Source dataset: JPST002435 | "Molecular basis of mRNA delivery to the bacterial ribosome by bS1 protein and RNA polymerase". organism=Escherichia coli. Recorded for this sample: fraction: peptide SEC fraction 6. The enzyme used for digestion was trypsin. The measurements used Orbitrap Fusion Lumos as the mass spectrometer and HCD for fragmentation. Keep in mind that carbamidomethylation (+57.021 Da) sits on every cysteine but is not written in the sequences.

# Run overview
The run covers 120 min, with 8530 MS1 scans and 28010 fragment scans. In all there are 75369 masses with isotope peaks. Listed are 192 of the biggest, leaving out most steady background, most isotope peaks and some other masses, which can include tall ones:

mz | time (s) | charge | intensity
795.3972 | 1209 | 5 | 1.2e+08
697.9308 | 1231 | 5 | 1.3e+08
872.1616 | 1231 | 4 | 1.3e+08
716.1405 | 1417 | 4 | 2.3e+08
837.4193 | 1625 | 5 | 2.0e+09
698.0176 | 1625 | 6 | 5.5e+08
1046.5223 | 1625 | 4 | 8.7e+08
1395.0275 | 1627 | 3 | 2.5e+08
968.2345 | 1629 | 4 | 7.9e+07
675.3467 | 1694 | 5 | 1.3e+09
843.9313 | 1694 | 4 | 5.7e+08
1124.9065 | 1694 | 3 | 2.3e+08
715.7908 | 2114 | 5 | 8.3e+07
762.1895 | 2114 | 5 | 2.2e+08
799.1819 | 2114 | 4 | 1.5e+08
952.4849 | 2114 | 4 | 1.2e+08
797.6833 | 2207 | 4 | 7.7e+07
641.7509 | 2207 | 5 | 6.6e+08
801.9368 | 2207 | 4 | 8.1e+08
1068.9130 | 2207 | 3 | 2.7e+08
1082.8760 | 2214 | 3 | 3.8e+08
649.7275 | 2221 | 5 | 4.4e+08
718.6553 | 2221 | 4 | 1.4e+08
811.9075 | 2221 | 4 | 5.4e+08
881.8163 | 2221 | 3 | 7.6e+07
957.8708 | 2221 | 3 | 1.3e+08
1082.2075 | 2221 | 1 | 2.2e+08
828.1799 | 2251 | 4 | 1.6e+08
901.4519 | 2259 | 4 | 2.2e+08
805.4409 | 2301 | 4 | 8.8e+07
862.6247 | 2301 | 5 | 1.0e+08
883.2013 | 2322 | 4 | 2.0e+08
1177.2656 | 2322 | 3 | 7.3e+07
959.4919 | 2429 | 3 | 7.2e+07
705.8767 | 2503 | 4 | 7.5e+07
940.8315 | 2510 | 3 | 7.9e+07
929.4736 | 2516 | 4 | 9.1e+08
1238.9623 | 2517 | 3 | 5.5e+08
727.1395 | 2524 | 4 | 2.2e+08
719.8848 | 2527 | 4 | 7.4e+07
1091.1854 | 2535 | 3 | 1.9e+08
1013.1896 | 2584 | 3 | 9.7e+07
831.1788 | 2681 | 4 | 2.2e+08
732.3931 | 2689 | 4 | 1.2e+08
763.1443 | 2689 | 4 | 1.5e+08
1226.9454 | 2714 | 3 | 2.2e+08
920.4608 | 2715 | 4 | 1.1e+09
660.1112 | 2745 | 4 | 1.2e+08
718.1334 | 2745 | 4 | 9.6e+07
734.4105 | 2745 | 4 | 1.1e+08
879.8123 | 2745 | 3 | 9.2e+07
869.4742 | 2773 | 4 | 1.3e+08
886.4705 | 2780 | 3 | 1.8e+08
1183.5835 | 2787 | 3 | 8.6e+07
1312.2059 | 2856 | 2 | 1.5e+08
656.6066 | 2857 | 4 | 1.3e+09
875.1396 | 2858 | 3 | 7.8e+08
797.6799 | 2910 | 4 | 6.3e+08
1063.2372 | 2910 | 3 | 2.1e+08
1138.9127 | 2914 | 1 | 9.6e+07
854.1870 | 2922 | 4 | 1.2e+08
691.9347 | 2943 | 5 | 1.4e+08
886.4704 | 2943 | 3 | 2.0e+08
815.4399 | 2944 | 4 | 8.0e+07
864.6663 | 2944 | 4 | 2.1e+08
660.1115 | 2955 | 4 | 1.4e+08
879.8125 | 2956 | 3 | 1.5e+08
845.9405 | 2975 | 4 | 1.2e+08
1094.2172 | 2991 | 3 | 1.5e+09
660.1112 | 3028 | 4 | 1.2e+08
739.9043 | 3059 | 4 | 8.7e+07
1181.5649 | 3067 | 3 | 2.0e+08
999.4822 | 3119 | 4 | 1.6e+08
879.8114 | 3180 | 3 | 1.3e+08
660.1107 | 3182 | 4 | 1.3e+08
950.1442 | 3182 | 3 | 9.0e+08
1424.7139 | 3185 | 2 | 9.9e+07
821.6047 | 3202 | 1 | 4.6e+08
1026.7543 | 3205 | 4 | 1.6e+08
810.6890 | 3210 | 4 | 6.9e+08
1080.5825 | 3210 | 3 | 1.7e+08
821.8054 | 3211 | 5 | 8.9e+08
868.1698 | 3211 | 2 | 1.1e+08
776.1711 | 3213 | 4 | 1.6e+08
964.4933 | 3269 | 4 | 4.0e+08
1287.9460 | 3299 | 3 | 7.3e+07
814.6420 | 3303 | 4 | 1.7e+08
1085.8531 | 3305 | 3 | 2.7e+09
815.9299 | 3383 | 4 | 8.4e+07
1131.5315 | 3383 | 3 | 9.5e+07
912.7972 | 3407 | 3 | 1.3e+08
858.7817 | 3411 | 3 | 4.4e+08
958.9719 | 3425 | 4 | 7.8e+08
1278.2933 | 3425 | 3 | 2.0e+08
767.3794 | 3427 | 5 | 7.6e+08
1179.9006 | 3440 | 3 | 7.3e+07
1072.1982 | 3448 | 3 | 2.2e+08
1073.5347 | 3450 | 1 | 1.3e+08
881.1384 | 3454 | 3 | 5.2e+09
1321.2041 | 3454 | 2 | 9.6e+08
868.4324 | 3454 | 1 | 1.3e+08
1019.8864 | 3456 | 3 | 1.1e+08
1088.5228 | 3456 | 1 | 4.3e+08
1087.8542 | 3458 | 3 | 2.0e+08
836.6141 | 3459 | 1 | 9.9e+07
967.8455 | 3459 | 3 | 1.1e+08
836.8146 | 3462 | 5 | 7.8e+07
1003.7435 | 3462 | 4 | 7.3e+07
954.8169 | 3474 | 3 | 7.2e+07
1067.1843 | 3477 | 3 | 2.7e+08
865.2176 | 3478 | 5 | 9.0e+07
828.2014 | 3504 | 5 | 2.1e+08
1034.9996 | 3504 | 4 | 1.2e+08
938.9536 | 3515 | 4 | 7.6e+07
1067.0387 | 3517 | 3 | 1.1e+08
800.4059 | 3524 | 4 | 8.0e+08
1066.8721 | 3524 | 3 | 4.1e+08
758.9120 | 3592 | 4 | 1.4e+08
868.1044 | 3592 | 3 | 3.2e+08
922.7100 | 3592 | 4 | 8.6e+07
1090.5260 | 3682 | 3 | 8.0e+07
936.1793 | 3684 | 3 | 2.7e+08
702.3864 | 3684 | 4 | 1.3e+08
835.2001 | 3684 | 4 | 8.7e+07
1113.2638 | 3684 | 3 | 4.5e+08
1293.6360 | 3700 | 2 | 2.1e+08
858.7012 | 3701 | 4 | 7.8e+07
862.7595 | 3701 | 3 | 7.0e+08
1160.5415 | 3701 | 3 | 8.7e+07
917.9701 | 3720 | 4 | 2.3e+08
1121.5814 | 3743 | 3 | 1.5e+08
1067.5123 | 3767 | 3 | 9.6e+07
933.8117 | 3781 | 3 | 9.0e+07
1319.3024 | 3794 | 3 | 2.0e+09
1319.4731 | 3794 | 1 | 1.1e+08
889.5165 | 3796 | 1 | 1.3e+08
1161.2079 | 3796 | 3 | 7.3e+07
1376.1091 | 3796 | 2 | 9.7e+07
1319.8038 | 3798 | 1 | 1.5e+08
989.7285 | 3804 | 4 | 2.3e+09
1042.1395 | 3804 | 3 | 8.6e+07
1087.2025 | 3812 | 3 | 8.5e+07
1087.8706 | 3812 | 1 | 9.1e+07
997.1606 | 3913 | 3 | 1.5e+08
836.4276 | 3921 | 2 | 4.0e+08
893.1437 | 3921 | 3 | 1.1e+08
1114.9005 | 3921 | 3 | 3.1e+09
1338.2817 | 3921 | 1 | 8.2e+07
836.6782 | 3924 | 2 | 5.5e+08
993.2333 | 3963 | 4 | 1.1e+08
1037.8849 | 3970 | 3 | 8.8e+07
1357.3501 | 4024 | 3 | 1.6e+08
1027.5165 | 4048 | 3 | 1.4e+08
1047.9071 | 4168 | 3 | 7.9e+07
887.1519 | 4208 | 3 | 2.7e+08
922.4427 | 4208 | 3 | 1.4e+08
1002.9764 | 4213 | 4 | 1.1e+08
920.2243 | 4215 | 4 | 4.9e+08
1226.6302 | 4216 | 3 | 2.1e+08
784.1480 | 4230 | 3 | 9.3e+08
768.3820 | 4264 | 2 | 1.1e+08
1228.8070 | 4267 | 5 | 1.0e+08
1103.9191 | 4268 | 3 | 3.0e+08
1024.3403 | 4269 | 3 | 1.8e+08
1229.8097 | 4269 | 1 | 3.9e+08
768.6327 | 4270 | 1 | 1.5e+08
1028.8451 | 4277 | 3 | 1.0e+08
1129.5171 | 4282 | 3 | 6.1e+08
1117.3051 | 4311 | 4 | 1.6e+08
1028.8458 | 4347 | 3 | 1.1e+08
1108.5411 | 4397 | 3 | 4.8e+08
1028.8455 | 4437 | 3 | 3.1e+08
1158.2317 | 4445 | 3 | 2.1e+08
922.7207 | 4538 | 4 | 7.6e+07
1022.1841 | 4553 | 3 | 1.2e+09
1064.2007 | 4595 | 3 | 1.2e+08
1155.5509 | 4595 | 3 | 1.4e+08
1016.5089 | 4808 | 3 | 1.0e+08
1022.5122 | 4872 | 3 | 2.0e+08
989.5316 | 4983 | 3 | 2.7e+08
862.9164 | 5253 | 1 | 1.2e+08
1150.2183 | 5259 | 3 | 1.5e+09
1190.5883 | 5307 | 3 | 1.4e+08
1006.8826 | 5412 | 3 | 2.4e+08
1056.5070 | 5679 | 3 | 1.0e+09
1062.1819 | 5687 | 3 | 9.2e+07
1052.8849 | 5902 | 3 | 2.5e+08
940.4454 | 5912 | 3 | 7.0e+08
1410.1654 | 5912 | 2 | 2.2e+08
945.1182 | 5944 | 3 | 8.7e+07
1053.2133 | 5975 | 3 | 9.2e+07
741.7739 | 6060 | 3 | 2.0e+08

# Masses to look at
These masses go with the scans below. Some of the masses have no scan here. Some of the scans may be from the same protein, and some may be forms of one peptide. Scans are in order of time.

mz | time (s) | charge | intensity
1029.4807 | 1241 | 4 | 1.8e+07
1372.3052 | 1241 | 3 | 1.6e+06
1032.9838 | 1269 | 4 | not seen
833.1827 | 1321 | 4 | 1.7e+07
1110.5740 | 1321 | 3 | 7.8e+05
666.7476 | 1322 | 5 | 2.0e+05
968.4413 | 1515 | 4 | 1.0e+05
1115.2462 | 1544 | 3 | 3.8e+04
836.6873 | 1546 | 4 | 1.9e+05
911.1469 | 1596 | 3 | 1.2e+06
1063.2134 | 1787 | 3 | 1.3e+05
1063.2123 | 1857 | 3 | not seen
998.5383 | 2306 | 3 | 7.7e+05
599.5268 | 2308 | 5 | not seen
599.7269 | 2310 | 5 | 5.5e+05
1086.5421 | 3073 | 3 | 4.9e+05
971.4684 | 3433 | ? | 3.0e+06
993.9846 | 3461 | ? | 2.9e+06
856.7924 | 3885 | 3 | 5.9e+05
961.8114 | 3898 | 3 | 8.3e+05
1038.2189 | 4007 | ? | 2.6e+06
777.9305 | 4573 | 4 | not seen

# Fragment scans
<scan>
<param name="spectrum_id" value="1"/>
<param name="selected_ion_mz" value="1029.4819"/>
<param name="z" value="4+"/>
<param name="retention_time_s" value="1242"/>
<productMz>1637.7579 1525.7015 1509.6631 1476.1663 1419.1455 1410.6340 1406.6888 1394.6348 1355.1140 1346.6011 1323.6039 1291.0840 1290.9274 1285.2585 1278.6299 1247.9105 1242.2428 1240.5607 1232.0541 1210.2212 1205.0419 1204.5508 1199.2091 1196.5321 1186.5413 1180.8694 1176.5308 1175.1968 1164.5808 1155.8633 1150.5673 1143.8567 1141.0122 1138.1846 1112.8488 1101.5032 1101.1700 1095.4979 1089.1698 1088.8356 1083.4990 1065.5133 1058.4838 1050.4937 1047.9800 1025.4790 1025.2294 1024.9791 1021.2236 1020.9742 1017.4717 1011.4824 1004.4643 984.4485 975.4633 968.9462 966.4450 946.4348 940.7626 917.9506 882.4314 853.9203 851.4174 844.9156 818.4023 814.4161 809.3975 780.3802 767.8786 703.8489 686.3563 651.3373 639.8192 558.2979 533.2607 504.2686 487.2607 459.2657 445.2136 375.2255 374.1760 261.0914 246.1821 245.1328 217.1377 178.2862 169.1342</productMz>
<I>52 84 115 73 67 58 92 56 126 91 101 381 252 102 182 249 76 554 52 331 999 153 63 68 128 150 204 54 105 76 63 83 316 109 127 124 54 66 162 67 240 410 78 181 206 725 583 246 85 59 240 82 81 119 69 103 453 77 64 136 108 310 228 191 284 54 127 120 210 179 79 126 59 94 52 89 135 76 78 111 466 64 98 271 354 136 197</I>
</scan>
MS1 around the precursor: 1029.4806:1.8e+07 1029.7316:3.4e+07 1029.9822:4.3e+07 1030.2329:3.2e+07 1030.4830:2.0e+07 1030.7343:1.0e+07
Assignments: y2 246.1821, y3 375.2255, y4 504.2686, y5 651.3373, y6 780.3802, y7 851.4174, y8 966.4450, y9 1065.5133, y9++ 533.2607, y10 1164.5808, y12 1394.6348, y13 1509.6631, y14 1637.7579, y17++ 968.9462, y18++ 1004.4643, y19++ 1047.9800, y20++ 1083.4990, y21++ 1141.0122, y22++ 1176.5308, y23++ 1205.0419, y24++ 1240.5607, y25++ 1291.0840, y26++ 1355.1140, y27++ 1419.1455, y27+++ 946.4348, y30+++ 1058.4838, y31+++ 1101.1700, y32+++ 1143.8567, y33+++ 1186.5413, y34+++ 1210.2212, y35+++ 1247.9105, y36+++ 1290.9274, b2 245.1328, b3 374.1760, b4 487.2607, b5 558.2979, b6 686.3563, b7 814.4161, b10 1150.5673, b11 1278.6299, b11++ 639.8192, b12 1406.6888, b12++ 703.8489, b13++ 767.8786, b14++ 818.4023, b15++ 853.9203, b16++ 882.4314, b17++ 917.9506, b18++ 975.4633, b28++ 1476.1663, b28+++ 984.4485, b29++ 1525.7015, b29+++ 1017.4717, b30+++ 1050.4937, b31+++ 1088.8356, b34+++ 1204.5508, b37+++ 1323.6039, y23-NH3++ 1196.5321, y24-NH3++ 1232.0541, y26-NH3++ 1346.6011, y27-NH3++ 1410.6340, b14-H2O++ 809.3975, b15-H2O++ 844.9156, a2 217.1377, a4 459.2657, prec-H2O++++ 1024.9791, prec-NH3++++ 1025.2294, int. ME 261.0914, int. MEIA 445.2136, prec-NH3++++ isotope 1025.4790, b31+++ isotope 1089.1698, y31+++ isotope 1101.5032
Interpretation: LMEIAQQQHAQQQTAGADASANNAKDDDVVDAEFEEVK [99%]

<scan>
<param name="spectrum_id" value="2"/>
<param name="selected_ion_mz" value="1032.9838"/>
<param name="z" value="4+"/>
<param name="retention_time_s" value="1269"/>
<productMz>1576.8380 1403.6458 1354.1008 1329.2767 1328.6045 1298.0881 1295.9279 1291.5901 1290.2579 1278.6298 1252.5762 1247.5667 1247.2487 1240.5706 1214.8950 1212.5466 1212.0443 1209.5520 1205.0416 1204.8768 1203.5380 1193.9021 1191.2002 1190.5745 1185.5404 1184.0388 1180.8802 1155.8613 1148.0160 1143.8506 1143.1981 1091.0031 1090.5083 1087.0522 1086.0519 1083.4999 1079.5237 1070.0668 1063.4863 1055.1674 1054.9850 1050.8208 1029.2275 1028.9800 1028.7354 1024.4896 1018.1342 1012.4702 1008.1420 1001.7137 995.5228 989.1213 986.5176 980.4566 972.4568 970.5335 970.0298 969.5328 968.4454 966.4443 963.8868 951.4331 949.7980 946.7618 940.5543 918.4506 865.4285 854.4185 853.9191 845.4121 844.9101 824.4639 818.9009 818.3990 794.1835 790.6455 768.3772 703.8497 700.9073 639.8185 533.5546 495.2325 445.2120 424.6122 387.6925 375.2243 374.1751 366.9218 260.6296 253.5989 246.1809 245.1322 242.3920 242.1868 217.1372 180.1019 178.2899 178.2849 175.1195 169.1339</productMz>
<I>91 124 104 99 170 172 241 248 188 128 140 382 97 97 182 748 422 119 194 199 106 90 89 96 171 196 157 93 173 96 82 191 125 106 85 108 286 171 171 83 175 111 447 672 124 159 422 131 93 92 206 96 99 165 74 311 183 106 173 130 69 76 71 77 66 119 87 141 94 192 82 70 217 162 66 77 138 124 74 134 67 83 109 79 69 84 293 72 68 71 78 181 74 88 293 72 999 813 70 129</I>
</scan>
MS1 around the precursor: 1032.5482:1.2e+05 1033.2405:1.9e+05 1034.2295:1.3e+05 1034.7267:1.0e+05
Assignments: y2 246.1809, y3 375.2243, y7 865.4285, y8 980.4566, y19++ 1054.9850, y20++ 1090.5083, y21++ 1148.0160, y23++ 1212.0443, y24++ 1247.5667, y25++ 1298.0881, y33+++ 1191.2002, y34+++ 1214.8950, y35+++ 1252.5762, b2 245.1322, b3 374.1751, b9 1079.5237, b11 1278.6298, b11++ 639.8185, b12++ 703.8497, b14++ 818.3990, b15++ 853.9191, y23-NH3++ 1203.5380, b15-H2O++ 844.9101, b15-NH3++ 845.4121, a2 217.1372, prec-NH3++++ 1028.7354, int. MEIA 445.2120, b14++ isotope 818.9009, b15++ isotope 854.4185, y20++ isotope 1091.0031, y23++ isotope 1212.5466
Interpretation: LMEIAQQQHAQQQTAGADASANNAKDDDVVDAE(me)FEEVK [20%]; else LMEIAQQQHAQQQTAGADASANNAKDDDVVDAEFE(me)EVK [20%]
Localization is not certain.

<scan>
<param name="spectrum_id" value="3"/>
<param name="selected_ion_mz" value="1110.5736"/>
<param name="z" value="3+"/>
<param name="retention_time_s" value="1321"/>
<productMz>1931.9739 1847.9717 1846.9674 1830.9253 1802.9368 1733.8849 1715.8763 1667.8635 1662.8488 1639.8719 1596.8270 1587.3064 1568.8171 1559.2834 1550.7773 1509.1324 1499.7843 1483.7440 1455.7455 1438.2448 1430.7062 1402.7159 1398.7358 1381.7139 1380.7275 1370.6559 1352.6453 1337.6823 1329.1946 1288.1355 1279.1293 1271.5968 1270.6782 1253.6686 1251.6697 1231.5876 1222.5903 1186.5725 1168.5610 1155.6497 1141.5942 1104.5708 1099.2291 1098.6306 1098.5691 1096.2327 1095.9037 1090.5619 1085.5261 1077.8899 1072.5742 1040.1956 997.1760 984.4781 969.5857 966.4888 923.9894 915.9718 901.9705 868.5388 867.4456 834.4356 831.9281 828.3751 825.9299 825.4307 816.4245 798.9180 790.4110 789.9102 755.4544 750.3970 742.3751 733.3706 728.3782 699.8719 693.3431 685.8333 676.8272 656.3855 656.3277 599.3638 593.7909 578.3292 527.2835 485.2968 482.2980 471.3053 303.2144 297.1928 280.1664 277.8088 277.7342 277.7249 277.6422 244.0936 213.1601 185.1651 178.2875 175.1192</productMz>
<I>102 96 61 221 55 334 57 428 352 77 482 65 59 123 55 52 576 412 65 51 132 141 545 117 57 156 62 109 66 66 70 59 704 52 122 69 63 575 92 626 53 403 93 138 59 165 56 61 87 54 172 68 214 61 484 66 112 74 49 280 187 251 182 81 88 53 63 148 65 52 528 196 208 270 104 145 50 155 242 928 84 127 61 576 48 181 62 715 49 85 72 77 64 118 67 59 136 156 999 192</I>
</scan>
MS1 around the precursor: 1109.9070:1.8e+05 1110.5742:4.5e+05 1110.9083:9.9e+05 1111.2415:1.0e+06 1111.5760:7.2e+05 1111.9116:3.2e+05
Assignments: y1 175.1192, y2 303.2144, y4 471.3053, y5 599.3638, y6 656.3855, y7 755.4544, y8 868.5388, y9 969.5857, y9++ 485.2968, y10 1098.6306, y11 1155.6497, y11++ 578.3292, y12 1270.6782, y13 1398.7358, y13++ 699.8719, y14 1499.7843, y14++ 750.3970, y15 1662.8488, y15++ 831.9281, y16 1733.8849, y16++ 867.4456, y17 1846.9674, y17++ 923.9894, y20++ 1072.5742, y23++ 1251.6697, y29++ 1559.2834, b2 213.1601, b5 527.2835, b6 656.3277, b8 828.3751, b9 984.4781, b10 1085.5261, b11 1186.5725, b11++ 593.7909, b13 1370.6559, b13++ 685.8333, b14 1483.7440, b14++ 742.3751, b15 1596.8270, b15++ 798.9180, b16 1667.8635, b16++ 834.4356, b17 1830.9253, b17++ 915.9718, b18 1931.9739, b18++ 966.4888, b23++ 1231.5876, b24++ 1288.1355, y13-H2O 1380.7275, y13-NH3 1381.7139, y16-H2O 1715.8763, y25-NH3++ 1329.1946, y29-NH3++ 1550.7773, b11-H2O 1168.5610, b13-H2O 1352.6453, b13-H2O++ 676.8272, b14-H2O++ 733.3706, b15-H2O++ 789.9102, b15-NH3++ 790.4110, b16-H2O++ 825.4307, b16-NH3++ 825.9299, b23-H2O++ 1222.5903, b24-H2O++ 1279.1293, a2 185.1651, a14 1455.7455, a16 1639.8719, a17 1802.9368, prec-H2O+++ 1104.5708, int. EN 244.0936, int. PAK 297.1928, int. PSIIA 482.2980, y17 isotope 1847.9717
Interpretation: VLENAEGDRTTPSIIAYTQDGETLVGQPAKR [99%]

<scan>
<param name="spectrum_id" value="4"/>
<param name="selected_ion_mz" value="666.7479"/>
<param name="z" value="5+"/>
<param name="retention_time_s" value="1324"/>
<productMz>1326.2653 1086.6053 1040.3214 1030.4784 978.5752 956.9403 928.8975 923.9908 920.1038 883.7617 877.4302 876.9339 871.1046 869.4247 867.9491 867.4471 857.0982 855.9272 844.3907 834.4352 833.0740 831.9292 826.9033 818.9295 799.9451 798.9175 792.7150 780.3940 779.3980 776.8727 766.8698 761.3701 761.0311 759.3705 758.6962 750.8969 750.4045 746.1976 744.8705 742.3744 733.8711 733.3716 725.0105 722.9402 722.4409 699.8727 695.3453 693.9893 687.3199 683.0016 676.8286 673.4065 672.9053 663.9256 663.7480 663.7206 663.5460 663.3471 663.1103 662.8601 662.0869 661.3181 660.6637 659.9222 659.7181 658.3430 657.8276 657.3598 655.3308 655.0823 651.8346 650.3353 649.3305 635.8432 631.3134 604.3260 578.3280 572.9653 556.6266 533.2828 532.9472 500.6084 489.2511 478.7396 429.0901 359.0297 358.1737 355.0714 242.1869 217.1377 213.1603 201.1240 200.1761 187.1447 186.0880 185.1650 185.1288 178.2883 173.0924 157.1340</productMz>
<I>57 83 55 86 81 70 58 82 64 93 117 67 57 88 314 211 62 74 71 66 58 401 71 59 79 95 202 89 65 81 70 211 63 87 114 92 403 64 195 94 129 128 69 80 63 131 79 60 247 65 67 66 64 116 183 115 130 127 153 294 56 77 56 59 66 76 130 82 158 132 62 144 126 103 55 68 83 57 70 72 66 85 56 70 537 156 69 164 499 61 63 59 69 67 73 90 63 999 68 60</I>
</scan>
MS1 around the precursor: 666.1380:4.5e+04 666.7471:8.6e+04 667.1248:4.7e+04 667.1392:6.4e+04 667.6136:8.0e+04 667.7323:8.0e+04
The same neutral mass as scan 3, at another charge and at about the same time. Shared peaks include scan 3's b14++, b15++, b16++, y11++, y13++, y15++, y16++ and y17++.
Assignments: y11++ 578.3280, y12++ 635.8432, y13++ 699.8727, y15++ 831.9292, y16++ 867.4471, y17++ 923.9908, b2 213.1603, b14++ 742.3744, b15++ 798.9175, b16++ 834.4352, b13-H2O++ 676.8286, b14-H2O++ 733.3716, a2 185.1650, prec-NH3^5 663.3471, prec-NH3^5 isotope 663.5460, prec-NH3^5 2nd isotope 663.7480, b14-H2O++ isotope 733.8711, y16++ isotope 867.9491
Interpretation: VLENAEGDRTTPSIIAYTQDGETLVGQPAKR [90%]

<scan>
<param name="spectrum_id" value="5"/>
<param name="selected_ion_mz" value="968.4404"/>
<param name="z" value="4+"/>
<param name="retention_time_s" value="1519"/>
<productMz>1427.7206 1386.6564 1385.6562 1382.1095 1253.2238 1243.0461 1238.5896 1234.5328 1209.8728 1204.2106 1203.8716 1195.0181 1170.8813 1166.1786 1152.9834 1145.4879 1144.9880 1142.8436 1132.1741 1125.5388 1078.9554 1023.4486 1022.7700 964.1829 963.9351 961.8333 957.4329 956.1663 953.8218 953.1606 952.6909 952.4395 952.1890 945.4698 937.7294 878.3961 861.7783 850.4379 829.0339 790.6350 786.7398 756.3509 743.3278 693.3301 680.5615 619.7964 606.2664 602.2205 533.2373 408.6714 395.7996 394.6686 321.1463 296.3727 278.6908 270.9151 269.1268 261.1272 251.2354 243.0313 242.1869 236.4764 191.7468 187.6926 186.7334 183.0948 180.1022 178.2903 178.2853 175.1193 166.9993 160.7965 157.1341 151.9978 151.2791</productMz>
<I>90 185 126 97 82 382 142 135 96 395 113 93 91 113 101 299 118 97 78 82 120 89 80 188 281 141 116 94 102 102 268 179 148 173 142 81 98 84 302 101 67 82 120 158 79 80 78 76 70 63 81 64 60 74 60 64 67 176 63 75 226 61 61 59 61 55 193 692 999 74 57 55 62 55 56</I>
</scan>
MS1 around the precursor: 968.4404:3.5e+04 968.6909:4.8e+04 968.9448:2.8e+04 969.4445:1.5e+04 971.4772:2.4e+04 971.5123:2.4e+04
Assignments: y1 175.1193, y5 606.2664, y6 743.3278, y17++ 1023.4486, y19++ 1144.9880, y21++ 1243.0461, y21+++ 829.0339, y30+++ 1166.1786, y31+++ 1203.8716, b2 261.1272, b11 1238.5896, b11++ 619.7964, b12 1385.6562, b12++ 693.3301, y18-NH3++ 1078.9554, y21-NH3++ 1234.5328, prec-CH4SO++++ 952.1890, prec-NH3++++ 963.9351, prec-CH4SO++++ isotope 952.4395, prec-CH4SO++++ 2nd isotope 952.6909, prec-NH3++++ isotope 964.1829, y19++ isotope 1145.4879, y31+++ isotope 1204.2106, b12 isotope 1386.6564
Interpretation: LM(ox)LANGQHEVEFPVDQCMNFHADNLSLHENGMR via the M+1 peak [90%]

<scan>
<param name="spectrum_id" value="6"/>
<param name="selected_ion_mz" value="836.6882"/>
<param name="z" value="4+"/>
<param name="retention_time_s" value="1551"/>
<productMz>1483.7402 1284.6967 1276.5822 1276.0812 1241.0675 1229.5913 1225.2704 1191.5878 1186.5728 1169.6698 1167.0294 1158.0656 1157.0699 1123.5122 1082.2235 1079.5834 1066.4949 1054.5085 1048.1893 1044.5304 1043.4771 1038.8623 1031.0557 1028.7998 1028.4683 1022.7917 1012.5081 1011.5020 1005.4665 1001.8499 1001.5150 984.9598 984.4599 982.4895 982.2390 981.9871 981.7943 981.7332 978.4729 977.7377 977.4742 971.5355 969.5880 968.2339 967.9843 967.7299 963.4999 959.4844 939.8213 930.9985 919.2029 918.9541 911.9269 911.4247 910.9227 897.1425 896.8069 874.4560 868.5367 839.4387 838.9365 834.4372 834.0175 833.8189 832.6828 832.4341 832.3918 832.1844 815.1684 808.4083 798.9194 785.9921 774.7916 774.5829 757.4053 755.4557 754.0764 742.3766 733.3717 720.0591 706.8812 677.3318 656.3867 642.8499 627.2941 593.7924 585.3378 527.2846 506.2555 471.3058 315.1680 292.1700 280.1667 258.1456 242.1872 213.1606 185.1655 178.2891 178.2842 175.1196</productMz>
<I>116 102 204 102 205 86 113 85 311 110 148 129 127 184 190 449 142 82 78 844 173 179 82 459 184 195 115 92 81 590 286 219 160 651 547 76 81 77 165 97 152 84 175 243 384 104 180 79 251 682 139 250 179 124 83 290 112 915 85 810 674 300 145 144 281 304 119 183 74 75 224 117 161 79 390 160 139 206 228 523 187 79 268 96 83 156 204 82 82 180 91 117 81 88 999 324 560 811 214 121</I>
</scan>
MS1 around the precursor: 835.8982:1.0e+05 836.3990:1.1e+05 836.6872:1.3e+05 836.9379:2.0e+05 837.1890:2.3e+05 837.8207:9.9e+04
Relative to scan 4, the neutral mass is about 14.02 Da heavier. Recurring here: scan 4's b2, b14++, b15++ and b16++. Shifted by that mass, divided by the ion's charge: scan 4's y11++ to 585.3378, y12++ to 642.8499, y13++ to 706.8812, y15++ to 838.9365, y16++ to 874.4560.
Assignments: y1 175.1196, y4 471.3058, y6 656.3867, y7 755.4557, y8 868.5367, y9 969.5880, y11 1169.6698, y11++ 585.3378, y12 1284.6967, y12++ 642.8499, y13++ 706.8812, y14++ 757.4053, y15++ 838.9365, y16++ 874.4560, y17++ 930.9985, y19++ 1031.0557, y20++ 1079.5834, y20+++ 720.0591, y25+++ 896.8069, y26+++ 939.8213, y27+++ 963.4999, y28+++ 1001.5150, y29+++ 1044.5304, y30+++ 1082.2235, b2 213.1606, b5 527.2846, b11 1186.5728, b11++ 593.7924, b14 1483.7402, b14++ 742.3766, b15++ 798.9194, b16++ 834.4372, b14-H2O++ 733.3717, b23-H2O++ 1229.5913, a2 185.1655, prec-H2O++++ 832.1844, prec-NH3++++ 832.4341, prec-NH3++++ isotope 832.6828, y15++ isotope 839.4387, y25+++ isotope 897.1425, y28+++ isotope 1001.8499
Interpretation: VLENAEGDRTTPSIIAYTQDGE(me)TLVGQPAKR [85%]

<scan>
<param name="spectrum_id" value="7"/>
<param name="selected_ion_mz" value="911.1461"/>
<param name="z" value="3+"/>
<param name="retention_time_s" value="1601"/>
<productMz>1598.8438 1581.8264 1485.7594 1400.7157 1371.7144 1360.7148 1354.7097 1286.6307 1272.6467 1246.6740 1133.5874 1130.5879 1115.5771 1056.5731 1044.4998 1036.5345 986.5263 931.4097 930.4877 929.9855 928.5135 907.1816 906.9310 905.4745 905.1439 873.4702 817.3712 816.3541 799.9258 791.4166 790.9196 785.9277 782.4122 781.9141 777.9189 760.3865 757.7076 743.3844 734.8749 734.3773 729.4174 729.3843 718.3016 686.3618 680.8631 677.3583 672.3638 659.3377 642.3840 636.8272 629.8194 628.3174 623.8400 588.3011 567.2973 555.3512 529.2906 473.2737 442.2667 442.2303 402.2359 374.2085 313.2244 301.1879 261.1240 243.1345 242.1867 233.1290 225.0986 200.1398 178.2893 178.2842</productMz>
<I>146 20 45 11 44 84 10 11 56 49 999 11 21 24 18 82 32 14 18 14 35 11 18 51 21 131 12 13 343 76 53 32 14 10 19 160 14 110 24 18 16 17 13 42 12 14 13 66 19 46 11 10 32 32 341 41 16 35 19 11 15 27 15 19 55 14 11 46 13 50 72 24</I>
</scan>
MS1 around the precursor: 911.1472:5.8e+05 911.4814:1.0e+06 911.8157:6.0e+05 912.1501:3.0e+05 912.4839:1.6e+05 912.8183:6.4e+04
Assignments: y3 301.1879, y4 402.2359, y5 473.2737, y6 588.3011, y7 659.3377, y8 760.3865, y9 873.4702, y10 1036.5345, y11 1133.5874, y11++ 567.2973, y12 1246.6740, y12++ 623.8400, y13 1360.7148, y13++ 680.8631, b2 200.1398, b3 313.2244, b4 442.2667, b5 555.3512, b6 642.3840, b7 729.4174, b9 928.5135, b10 1056.5731, b12 1272.6467, b12++ 636.8272, b13 1371.7144, b13++ 686.3618, b14 1485.7594, b14++ 743.3844, b15 1598.8438, b15++ 799.9258, b17++ 929.9855, b18++ 986.5263, y11-H2O 1115.5771, b12-NH3++ 628.3174, b13-H2O++ 677.3583, b14-H2O++ 734.3773, b14-NH3++ 734.8749, b15-NH3 1581.8264, b15-H2O++ 790.9196, b15-NH3++ 791.4166, prec-H2O+++ 905.1439, prec-NH3+++ 905.4745, int. PY-CO 233.1290, int. KI 242.1867, int. IE 243.1345, int. PY 261.1240, int. LPY 374.2085, int. DVNL 442.2303, b17++ isotope 930.4877
Interpretation: AKIELSSAQQTDVNLPYITADATGPK [99%]

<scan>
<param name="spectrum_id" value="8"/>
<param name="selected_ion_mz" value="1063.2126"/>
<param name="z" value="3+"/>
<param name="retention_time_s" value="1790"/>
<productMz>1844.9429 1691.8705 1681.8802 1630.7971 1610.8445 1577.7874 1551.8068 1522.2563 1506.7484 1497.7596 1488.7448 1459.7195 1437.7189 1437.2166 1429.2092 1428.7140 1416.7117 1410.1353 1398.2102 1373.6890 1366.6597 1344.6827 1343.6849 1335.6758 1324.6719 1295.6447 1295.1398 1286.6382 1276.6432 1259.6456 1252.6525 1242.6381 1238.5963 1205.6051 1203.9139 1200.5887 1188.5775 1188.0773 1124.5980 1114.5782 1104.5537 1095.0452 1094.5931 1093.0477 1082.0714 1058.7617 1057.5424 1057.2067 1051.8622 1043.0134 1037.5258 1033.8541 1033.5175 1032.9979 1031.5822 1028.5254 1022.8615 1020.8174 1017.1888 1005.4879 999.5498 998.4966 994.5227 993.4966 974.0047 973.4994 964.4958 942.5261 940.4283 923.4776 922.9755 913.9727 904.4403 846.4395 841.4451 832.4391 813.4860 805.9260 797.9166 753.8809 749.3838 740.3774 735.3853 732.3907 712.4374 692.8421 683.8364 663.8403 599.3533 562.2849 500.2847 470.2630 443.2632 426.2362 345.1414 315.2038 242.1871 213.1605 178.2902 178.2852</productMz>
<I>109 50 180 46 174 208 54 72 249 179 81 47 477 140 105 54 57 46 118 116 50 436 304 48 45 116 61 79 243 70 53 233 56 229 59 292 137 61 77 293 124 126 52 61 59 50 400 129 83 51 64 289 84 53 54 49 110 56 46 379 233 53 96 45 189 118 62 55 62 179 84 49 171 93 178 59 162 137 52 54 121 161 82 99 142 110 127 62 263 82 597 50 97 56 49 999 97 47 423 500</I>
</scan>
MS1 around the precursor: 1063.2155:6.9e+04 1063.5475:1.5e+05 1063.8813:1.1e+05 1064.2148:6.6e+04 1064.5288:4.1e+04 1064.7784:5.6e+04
Relative to scan 6, this peptide measures about 156.11 Da lighter. The peaks in common include scan 6's b2. Shifted by that mass: that scan's y4 to 315.2038 (y3 here), y6 to 500.2847 (y5 here), y7 to 599.3533 (y6 here), y8 to 712.4374 (y7 here), y9 to 813.4860 (y8 here).
Assignments: y3 315.2038, y4 443.2632, y5 500.2847, y6 599.3533, y7 712.4374, y8 813.4860, y9 942.5261, y10 999.5498, y11 1114.5782, y12 1242.6381, y13 1343.6849, y14 1506.7484, y14++ 753.8809, y15 1577.7874, y19++ 994.5227, y24++ 1259.6456, y27++ 1416.7117, b2 213.1605, b4 470.2630, b9 998.4966, b11 1200.5887, b13++ 692.8421, b14 1497.7596, b14++ 749.3838, b15 1610.8445, b15++ 805.9260, b16 1681.8802, b16++ 841.4451, b17 1844.9429, b17++ 922.9755, b18++ 973.4994, b19++ 1037.5258, b20++ 1095.0452, b22++ 1188.0773, b23++ 1238.5963, b24++ 1295.1398, b25++ 1344.6827, b27++ 1437.2166, y4-NH3 426.2362, y14-H2O 1488.7448, b13-H2O 1366.6597, b13-H2O++ 683.8364, b14-H2O++ 740.3774, b16-H2O++ 832.4391, b17-H2O++ 913.9727, b18-H2O++ 964.4958, b19-H2O++ 1028.5254, b24-NH3++ 1286.6382, b25-H2O++ 1335.6758, b27-NH3++ 1428.7140, prec-H2O+++ 1057.2067, prec-NH3+++ 1057.5424, int. TQD 345.1414, b17++ isotope 923.4776, b18++ isotope 974.0047, b22++ isotope 1188.5775, b24++ isotope 1295.6447, b27-NH3++ isotope 1429.2092
Interpretation: VLE(me)NAEGDRTTPSIIAYTQDGETLVGQPAK [85%]

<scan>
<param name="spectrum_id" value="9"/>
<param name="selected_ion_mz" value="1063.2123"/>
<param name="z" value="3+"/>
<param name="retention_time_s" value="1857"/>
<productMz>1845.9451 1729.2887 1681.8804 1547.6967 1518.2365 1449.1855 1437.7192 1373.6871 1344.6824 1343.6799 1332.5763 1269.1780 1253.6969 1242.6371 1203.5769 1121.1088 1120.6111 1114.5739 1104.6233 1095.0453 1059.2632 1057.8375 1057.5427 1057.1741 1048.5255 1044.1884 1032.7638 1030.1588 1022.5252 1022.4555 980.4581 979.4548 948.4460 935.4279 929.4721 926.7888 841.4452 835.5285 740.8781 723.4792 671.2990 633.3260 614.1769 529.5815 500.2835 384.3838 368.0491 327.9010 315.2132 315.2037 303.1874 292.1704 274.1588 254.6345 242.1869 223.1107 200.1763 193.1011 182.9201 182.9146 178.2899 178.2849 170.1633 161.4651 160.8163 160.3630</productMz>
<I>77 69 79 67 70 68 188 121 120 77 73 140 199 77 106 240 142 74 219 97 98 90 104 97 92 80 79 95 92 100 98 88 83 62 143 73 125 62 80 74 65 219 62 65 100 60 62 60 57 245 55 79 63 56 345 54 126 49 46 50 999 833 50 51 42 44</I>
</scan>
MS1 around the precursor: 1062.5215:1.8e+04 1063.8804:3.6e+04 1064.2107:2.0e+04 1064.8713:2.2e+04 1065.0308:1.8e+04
Assignments: y3 315.2037, y5 500.2835, y11 1114.5739, y12 1242.6371, y13 1343.6799, b16 1681.8804, b16++ 841.4452, b20++ 1095.0453, b25++ 1344.6824, b14-NH3++ 740.8781, prec-NH3+++ 1057.5427
Interpretation: VLE(me)NAEGDRTTPSIIAYTQDGETLVGQPAK [10%]; else VLENAE(me)GDRTTPSIIAYTQDGETLVGQPAK [10%]; else VLENAEGDR(me)TTPSIIAYTQDGETLVGQPAK [5%]; else VLENAEGD(me)RTTPSIIAYTQDGETLVGQPAK [5%]
Localization is not certain.

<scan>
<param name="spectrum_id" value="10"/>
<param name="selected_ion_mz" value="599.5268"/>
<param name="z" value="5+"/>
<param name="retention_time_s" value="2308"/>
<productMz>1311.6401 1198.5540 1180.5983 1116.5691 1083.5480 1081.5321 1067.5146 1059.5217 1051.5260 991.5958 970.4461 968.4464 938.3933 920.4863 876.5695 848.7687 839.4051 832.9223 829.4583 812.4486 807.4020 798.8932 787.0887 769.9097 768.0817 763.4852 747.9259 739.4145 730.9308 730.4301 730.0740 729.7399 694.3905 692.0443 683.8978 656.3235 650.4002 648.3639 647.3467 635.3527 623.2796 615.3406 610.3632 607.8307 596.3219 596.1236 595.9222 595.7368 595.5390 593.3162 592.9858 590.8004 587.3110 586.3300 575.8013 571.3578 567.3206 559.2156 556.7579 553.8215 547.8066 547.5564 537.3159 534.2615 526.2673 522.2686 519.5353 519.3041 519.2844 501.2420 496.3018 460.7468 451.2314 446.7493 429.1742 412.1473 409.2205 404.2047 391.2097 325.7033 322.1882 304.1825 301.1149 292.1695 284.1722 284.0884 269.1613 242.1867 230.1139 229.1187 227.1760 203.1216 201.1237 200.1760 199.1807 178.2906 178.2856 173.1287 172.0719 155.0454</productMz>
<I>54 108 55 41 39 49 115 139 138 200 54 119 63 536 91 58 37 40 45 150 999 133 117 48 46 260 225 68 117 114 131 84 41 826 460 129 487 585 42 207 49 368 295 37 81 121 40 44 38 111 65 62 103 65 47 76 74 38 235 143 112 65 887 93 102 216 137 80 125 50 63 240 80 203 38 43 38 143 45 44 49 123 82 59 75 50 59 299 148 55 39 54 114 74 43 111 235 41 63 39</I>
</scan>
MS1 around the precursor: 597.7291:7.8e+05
Assignments: y2 284.1722, y5 537.3159, y5++ 269.1613, y6 650.4002, y6++ 325.7033, y7 763.4852, y8 876.5695, y9 991.5958, y9++ 496.3018, y16++ 829.4583, y17+++ 586.3300, y18+++ 615.3406, y19+++ 648.3639, y20+++ 692.0443, y21+++ 729.7399, y22+++ 768.0817, y23+++ 787.0887, b3 322.1882, b4 451.2314, b5 522.2686, b6 635.3527, b8 807.4020, b8++ 404.2047, b9 920.4863, b9++ 460.7468, b10 1051.5260, b10++ 526.2673, b11++ 575.8013, b21++ 1059.5217, prec-H2O^5 595.9222, prec-NH3^5 596.1236, int. GN 172.0719, int. SI-CO 173.1287, int. LI-CO 199.1807, int. SI 201.1237, int. LI 227.1760, int. DI 229.1187, int. PGVH 391.2097, prec-NH3^5 isotope 596.3219, y21+++ isotope 730.0740
Interpretation: ALHEAIGDIMVSVHTGNGSIDLIIPGVHK [99%]

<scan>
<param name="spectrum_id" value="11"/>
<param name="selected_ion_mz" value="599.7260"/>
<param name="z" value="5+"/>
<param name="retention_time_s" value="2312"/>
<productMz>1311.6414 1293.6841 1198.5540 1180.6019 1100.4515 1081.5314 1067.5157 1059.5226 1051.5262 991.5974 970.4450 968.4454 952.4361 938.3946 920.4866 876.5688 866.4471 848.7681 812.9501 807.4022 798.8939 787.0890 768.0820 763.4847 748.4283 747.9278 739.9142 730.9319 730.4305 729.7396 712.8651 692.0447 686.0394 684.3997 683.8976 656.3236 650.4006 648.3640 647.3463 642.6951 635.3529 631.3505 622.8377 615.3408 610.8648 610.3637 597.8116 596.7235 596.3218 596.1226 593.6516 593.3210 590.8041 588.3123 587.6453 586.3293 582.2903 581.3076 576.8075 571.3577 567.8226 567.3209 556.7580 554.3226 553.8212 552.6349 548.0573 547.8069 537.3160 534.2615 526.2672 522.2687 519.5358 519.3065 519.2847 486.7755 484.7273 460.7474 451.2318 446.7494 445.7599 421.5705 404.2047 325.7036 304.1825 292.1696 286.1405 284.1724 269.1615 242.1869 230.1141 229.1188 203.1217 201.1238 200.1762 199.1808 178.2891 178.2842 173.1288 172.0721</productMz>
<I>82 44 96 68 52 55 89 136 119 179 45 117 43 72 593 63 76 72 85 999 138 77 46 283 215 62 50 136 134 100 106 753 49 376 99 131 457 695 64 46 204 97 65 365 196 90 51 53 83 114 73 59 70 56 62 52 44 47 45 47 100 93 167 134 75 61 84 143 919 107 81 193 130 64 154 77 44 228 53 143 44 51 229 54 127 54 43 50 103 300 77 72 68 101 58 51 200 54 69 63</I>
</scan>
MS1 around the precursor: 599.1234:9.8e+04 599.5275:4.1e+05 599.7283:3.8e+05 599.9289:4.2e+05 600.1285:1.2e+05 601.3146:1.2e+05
Assignments: y2 284.1724, y5 537.3160, y5++ 269.1615, y6 650.4006, y6++ 325.7036, y7 763.4847, y8 876.5688, y9 991.5974, y17+++ 586.3293, y18+++ 615.3408, y19+++ 648.3640, y20+++ 692.0447, y21+++ 729.7396, y22+++ 768.0820, y23+++ 787.0890, b4 451.2318, b5 522.2687, b6 635.3529, b8 807.4022, b8++ 404.2047, b9 920.4866, b9++ 460.7474, b10 1051.5262, b10++ 526.2672, b21++ 1059.5226, prec-NH3^5 596.1226, int. GN 172.0721, int. SI-CO 173.1288, int. SI 201.1238, int. DI 229.1188, int. IGD 286.1405, prec-NH3^5 isotope 596.3218
Interpretation: ALHEAIGDIMVSVHTGNGSIDLIIPGVHK via the M+1 peak [98%]

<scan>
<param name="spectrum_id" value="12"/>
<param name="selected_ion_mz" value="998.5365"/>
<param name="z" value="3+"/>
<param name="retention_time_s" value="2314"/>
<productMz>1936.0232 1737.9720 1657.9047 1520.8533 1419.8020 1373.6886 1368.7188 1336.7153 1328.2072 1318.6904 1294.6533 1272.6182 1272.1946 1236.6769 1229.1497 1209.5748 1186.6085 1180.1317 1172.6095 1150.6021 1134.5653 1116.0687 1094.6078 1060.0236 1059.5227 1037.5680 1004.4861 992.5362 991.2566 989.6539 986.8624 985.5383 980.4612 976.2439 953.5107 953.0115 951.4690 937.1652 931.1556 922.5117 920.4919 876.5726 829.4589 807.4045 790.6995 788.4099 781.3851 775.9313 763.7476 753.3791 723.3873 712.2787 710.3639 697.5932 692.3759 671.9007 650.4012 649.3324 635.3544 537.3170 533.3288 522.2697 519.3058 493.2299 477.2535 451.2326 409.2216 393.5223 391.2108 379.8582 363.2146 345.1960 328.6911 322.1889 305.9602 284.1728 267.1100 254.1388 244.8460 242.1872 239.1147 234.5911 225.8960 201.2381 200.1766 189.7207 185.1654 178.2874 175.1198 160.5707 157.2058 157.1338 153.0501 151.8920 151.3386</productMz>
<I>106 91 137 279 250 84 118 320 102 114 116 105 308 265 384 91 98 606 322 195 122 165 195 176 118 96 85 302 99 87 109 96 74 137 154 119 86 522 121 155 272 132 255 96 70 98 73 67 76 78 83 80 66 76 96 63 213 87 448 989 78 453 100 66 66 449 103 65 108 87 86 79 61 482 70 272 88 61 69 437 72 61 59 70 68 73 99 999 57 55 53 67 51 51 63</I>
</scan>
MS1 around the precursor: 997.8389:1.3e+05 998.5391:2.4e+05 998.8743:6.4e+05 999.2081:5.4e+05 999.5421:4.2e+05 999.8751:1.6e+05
The same neutral mass as scan 10, at another charge and at about the same time. Shared peaks include scan 10's b8, b9, b21++, y2, y5, y6, y8 and y16++.
Assignments: y2 284.1728, y5 537.3170, y6 650.4012, y8 876.5726, y14 1419.8020, y15 1520.8533, y16 1657.9047, y16++ 829.4589, y18++ 922.5117, y20++ 1037.5680, y23++ 1180.1317, y24++ 1236.6769, y25++ 1272.1946, y27+++ 937.1652, b3 322.1889, b4 451.2326, b5 522.2697, b6 635.3544, b7 692.3759, b8 807.4045, b9 920.4919, b11 1150.6021, b21++ 1059.5227, b22++ 1116.0687, b23++ 1172.6095, b24++ 1229.1497, y26-NH3++ 1328.2072, b13-H2O 1318.6904, a2 157.1338, prec-H2O+++ 992.5362, int. HT 239.1147, int. HE 267.1100, int. PGVH 391.2108, b21++ isotope 1060.0236
Interpretation: ALHEAIGDIMVSVHTGNGSIDLIIPGVHK [99%]

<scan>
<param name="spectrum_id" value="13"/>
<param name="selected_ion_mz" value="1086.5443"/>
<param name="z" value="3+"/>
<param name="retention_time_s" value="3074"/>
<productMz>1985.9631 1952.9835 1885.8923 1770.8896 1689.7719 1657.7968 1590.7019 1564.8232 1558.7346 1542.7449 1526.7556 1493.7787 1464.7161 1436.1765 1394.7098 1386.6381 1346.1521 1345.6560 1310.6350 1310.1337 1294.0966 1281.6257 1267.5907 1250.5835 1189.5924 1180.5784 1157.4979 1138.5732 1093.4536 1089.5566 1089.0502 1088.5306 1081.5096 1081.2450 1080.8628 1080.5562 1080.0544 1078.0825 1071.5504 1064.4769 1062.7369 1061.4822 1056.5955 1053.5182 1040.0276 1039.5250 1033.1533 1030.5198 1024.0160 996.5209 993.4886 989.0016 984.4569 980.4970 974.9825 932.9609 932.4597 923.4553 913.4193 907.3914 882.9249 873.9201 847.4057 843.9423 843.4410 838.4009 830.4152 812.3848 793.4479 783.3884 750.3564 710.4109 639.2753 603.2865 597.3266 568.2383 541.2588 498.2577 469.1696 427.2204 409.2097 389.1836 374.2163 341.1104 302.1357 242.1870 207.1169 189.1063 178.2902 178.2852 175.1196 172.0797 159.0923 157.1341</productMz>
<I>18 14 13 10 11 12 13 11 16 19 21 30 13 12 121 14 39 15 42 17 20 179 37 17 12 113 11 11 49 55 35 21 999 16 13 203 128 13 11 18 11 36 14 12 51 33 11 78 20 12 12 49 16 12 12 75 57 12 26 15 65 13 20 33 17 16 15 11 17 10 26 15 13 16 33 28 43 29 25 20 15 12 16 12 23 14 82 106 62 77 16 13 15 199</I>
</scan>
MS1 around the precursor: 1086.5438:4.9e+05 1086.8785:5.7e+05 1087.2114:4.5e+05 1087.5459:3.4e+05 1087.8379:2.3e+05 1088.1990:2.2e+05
Assignments: y1 175.1196, y3 374.2163, y5 603.2865, y6 750.3564, y7 913.4193, y8 984.4569, y9 1081.5096, y9++ 541.2588, y10 1180.5784, y11 1281.6257, y12 1394.7098, y13 1493.7787, y14 1564.8232, y20++ 1089.0502, y9-NH3 1064.4769, b12-H2O 1345.6560, b15-NH3++ 838.4009, b16-NH3++ 873.9201, b17-NH3++ 923.4553, b19-NH3++ 1030.5198, b20-NH3++ 1080.0544, int. TAE 302.1357, int. EPVT 427.2204, int. PVTEA 498.2577, int. PVTEAV 597.3266, b20-NH3++ isotope 1080.5562, y20++ isotope 1089.5566
Interpretation: MKKTAEDYLGEPVTEAVITVPAYFNDAQR via the M+1 peak [90%]

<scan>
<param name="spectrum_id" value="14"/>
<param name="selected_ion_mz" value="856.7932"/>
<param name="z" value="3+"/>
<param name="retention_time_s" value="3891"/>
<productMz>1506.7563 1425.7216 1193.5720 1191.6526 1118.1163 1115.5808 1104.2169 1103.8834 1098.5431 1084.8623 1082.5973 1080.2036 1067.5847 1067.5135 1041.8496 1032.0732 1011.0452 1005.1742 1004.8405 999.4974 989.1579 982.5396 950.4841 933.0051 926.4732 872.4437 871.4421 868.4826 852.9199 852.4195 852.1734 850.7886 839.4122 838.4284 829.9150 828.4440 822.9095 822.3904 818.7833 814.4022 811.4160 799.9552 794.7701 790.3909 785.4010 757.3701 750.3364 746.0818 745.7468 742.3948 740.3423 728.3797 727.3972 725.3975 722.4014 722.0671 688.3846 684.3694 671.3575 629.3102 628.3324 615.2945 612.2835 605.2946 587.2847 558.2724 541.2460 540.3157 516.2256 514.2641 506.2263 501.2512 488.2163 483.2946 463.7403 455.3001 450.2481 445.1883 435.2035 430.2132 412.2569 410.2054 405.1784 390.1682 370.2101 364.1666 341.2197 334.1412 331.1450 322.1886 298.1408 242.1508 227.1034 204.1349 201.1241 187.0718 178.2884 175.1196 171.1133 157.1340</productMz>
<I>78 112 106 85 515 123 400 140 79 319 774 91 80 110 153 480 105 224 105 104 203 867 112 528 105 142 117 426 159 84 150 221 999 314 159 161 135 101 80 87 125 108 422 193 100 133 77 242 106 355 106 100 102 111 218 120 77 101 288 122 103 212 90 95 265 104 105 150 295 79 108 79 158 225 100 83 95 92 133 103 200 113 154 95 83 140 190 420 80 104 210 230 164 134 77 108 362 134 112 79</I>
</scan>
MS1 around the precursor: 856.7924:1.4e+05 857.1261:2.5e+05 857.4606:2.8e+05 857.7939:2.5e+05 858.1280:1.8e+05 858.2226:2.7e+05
Assignments: y2 204.1349, y3 364.1666, y4 435.2035, y10 1115.5808, y14++ 799.9552, y15++ 868.4826, y16++ 933.0051, y17++ 982.5396, y18++ 1032.0732, y19++ 1082.5973, y20++ 1118.1163, y20+++ 745.7468, y21++ 1191.6526, y21+++ 794.7701, b2 187.0718, b3 334.1412, b4 405.1784, b5 506.2263, b6 605.2946, b13++ 727.3972, b18++ 1011.0452, b19++ 1067.5847, y9-NH3++ 501.2512, b5-H2O 488.2163, b6-H2O 587.2847, prec-H2O+++ 850.7886, y20+++ isotope 746.0818
Interpretation: DAFATVVEHLLTRPEVEIIACGK [99%]

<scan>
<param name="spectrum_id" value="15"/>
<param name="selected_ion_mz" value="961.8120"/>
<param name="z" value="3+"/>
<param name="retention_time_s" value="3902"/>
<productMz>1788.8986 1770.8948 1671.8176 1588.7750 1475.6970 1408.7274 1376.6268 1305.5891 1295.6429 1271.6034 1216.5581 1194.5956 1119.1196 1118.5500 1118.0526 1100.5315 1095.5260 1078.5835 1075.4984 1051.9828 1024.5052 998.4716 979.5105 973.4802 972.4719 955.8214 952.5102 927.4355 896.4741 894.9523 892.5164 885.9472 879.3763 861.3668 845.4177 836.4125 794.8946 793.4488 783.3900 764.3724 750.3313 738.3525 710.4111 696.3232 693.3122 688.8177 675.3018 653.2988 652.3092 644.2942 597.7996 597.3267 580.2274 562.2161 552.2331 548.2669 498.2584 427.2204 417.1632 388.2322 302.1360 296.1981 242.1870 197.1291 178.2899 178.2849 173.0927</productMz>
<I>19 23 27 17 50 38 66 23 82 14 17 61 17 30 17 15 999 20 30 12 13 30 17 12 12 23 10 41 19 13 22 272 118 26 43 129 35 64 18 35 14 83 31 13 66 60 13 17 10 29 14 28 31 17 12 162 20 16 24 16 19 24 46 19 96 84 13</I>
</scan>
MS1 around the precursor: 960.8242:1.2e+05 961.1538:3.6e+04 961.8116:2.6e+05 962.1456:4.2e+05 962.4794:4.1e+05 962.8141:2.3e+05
Assignments: y3 388.2322, y6 764.3724, y7 927.4355, y8 998.4716, y9 1095.5260, y9++ 548.2669, y10 1194.5956, y10++ 597.7996, y11 1295.6429, y12 1408.7274, b2 173.0927, b3 302.1360, b4 417.1632, b5 580.2274, b6 693.3122, b7 750.3313, b8 879.3763, b10 1075.4984, b12 1305.5891, b13 1376.6268, b14 1475.6970, b15 1588.7750, b17 1788.8986, b5-H2O 562.2161, b6-H2O 675.3018, b8-H2O 861.3668, b16-H2O 1671.8176, b17-H2O 1770.8948, a5 552.2331, int. PV 197.1291, int. EPVT 427.2204, int. PVTEA 498.2584, int. PVTEAV 597.3267
Interpretation: TAEDYLGEPVTEAVITVPAYFNDAQR(me) [60%]; else TAEDYLGEPVTEAVITVPAYFND(me)AQR [25%]
Localization is not certain.

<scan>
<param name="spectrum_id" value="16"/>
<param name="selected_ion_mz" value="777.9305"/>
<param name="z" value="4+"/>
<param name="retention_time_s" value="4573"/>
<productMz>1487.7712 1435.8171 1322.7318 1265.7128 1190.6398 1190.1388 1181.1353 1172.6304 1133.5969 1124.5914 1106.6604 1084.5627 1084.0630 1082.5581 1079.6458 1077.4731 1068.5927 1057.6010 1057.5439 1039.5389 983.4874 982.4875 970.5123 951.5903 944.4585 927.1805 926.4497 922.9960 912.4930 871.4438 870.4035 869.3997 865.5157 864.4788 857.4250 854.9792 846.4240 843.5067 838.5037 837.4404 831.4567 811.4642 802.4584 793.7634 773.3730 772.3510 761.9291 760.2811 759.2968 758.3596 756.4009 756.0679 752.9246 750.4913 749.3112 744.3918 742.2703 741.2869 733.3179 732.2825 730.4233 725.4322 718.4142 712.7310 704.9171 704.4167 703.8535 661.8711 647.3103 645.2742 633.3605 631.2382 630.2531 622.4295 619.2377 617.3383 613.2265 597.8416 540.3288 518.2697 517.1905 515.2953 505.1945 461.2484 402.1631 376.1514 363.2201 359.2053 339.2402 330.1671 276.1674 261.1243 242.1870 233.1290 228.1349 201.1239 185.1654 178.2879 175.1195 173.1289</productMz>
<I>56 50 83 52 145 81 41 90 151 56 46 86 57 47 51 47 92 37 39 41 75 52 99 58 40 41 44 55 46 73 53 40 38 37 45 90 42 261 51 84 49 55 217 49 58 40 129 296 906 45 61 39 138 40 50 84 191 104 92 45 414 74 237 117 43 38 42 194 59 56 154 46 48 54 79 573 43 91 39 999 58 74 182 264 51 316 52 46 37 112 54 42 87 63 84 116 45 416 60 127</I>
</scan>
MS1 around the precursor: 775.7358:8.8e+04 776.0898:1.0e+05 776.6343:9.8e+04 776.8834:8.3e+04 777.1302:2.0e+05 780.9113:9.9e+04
Assignments: y1 175.1195, y2 276.1674, y4 461.2484, y5 518.2697, y6 617.3383, y7 730.4233, y8 843.5067, y10 1057.6010, y11 1172.6304, y14 1487.7712, y14++ 744.3918, y16++ 837.4404, y27+++ 927.1805, b2 201.1239, b3 330.1671, b8 838.5037, b9 951.5903, b10 1079.6458, b10++ 540.3288, b11++ 597.8416, b12 1265.7128, b12++ 633.3605, b13 1322.7318, b13++ 661.8711, b14 1435.8171, b14++ 718.4142, b15++ 761.9291, b16++ 811.4642, b17++ 854.9792, b18++ 912.4930, b21++ 1084.0630, b22++ 1133.5969, b23++ 1190.1388, b15-H2O++ 752.9246, b16-H2O++ 802.4584, b22-H2O++ 1124.5914, b23-H2O++ 1181.1353, a2 173.1289, int. LK 242.1870, int. PLK 339.2402, int. PLKVAL 622.4295, b21++ isotope 1084.5627, b23++ isotope 1190.6398
Interpretation: SIEPLKVALQDAGLSVSDIDDVILVGGQTR [99%]

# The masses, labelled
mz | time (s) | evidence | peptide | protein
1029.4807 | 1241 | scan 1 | LMEIAQQQHAQQQTAGADASANNAKDDDVVDAEFEEVK | dnaK
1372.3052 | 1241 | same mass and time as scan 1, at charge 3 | LMEIAQQQHAQQQTAGADASANNAKDDDVVDAEFEEVK | dnaK
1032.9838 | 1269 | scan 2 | LMEIAQQQHAQQQTAGADASANNAKDDDVVDAE(me)FEEVK (only a guess) | dnaK, if the peptide is right
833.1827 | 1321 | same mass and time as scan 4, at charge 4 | VLENAEGDRTTPSIIAYTQDGETLVGQPAKR | dnaK
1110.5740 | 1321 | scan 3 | VLENAEGDRTTPSIIAYTQDGETLVGQPAKR | dnaK
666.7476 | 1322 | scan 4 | VLENAEGDRTTPSIIAYTQDGETLVGQPAKR | dnaK
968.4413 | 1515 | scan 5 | LM(ox)LANGQHEVEFPVDQCMNFHADNLSLHENGMR via the M+1 peak | sdaB
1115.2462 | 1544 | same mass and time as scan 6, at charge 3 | VLENAEGDRTTPSIIAYTQDGE(me)TLVGQPAKR | dnaK
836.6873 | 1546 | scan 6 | VLENAEGDRTTPSIIAYTQDGE(me)TLVGQPAKR | dnaK
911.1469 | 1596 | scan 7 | AKIELSSAQQTDVNLPYITADATGPK | dnaK
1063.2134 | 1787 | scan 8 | VLE(me)NAEGDRTTPSIIAYTQDGETLVGQPAK | dnaK
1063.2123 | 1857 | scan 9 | VLE(me)NAEGDRTTPSIIAYTQDGETLVGQPAK (only a guess) | dnaK, if the peptide is right
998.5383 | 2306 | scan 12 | ALHEAIGDIMVSVHTGNGSIDLIIPGVHK | ybjI
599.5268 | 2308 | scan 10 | ALHEAIGDIMVSVHTGNGSIDLIIPGVHK | ybjI
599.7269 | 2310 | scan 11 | ALHEAIGDIMVSVHTGNGSIDLIIPGVHK via the M+1 peak | ybjI
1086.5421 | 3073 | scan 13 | MKKTAEDYLGEPVTEAVITVPAYFNDAQR via the M+1 peak | dnaK
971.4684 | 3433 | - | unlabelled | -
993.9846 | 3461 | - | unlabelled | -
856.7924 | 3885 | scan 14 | DAFATVVEHLLTRPEVEIIACGK | ybjI
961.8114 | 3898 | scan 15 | TAEDYLGEPVTEAVITVPAYFNDAQR(me) (site uncertain) | dnaK
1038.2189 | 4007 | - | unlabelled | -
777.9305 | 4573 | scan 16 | SIEPLKVALQDAGLSVSDIDDVILVGGQTR | dnaK

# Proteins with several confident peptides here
- Scans 1, 3, 4, 6, 7, 8, 13, 15 and 16: 7 peptides of Chaperone protein DnaK (dnaK, P0A6Z0). These scans cover residues 26-56, 123-151, 269-294, 316-345 and 598-635 of its 638 residues. Scans 2 and 9 may belong here too.
- Scans 10, 11, 12 and 14: 2 peptides of 5-amino-6-(5-phospho-D-ribitylamino)uracil phosphatase YbjI (ybjI, P75809). These scans cover residues 87-109 and 164-192 of its 271 residues.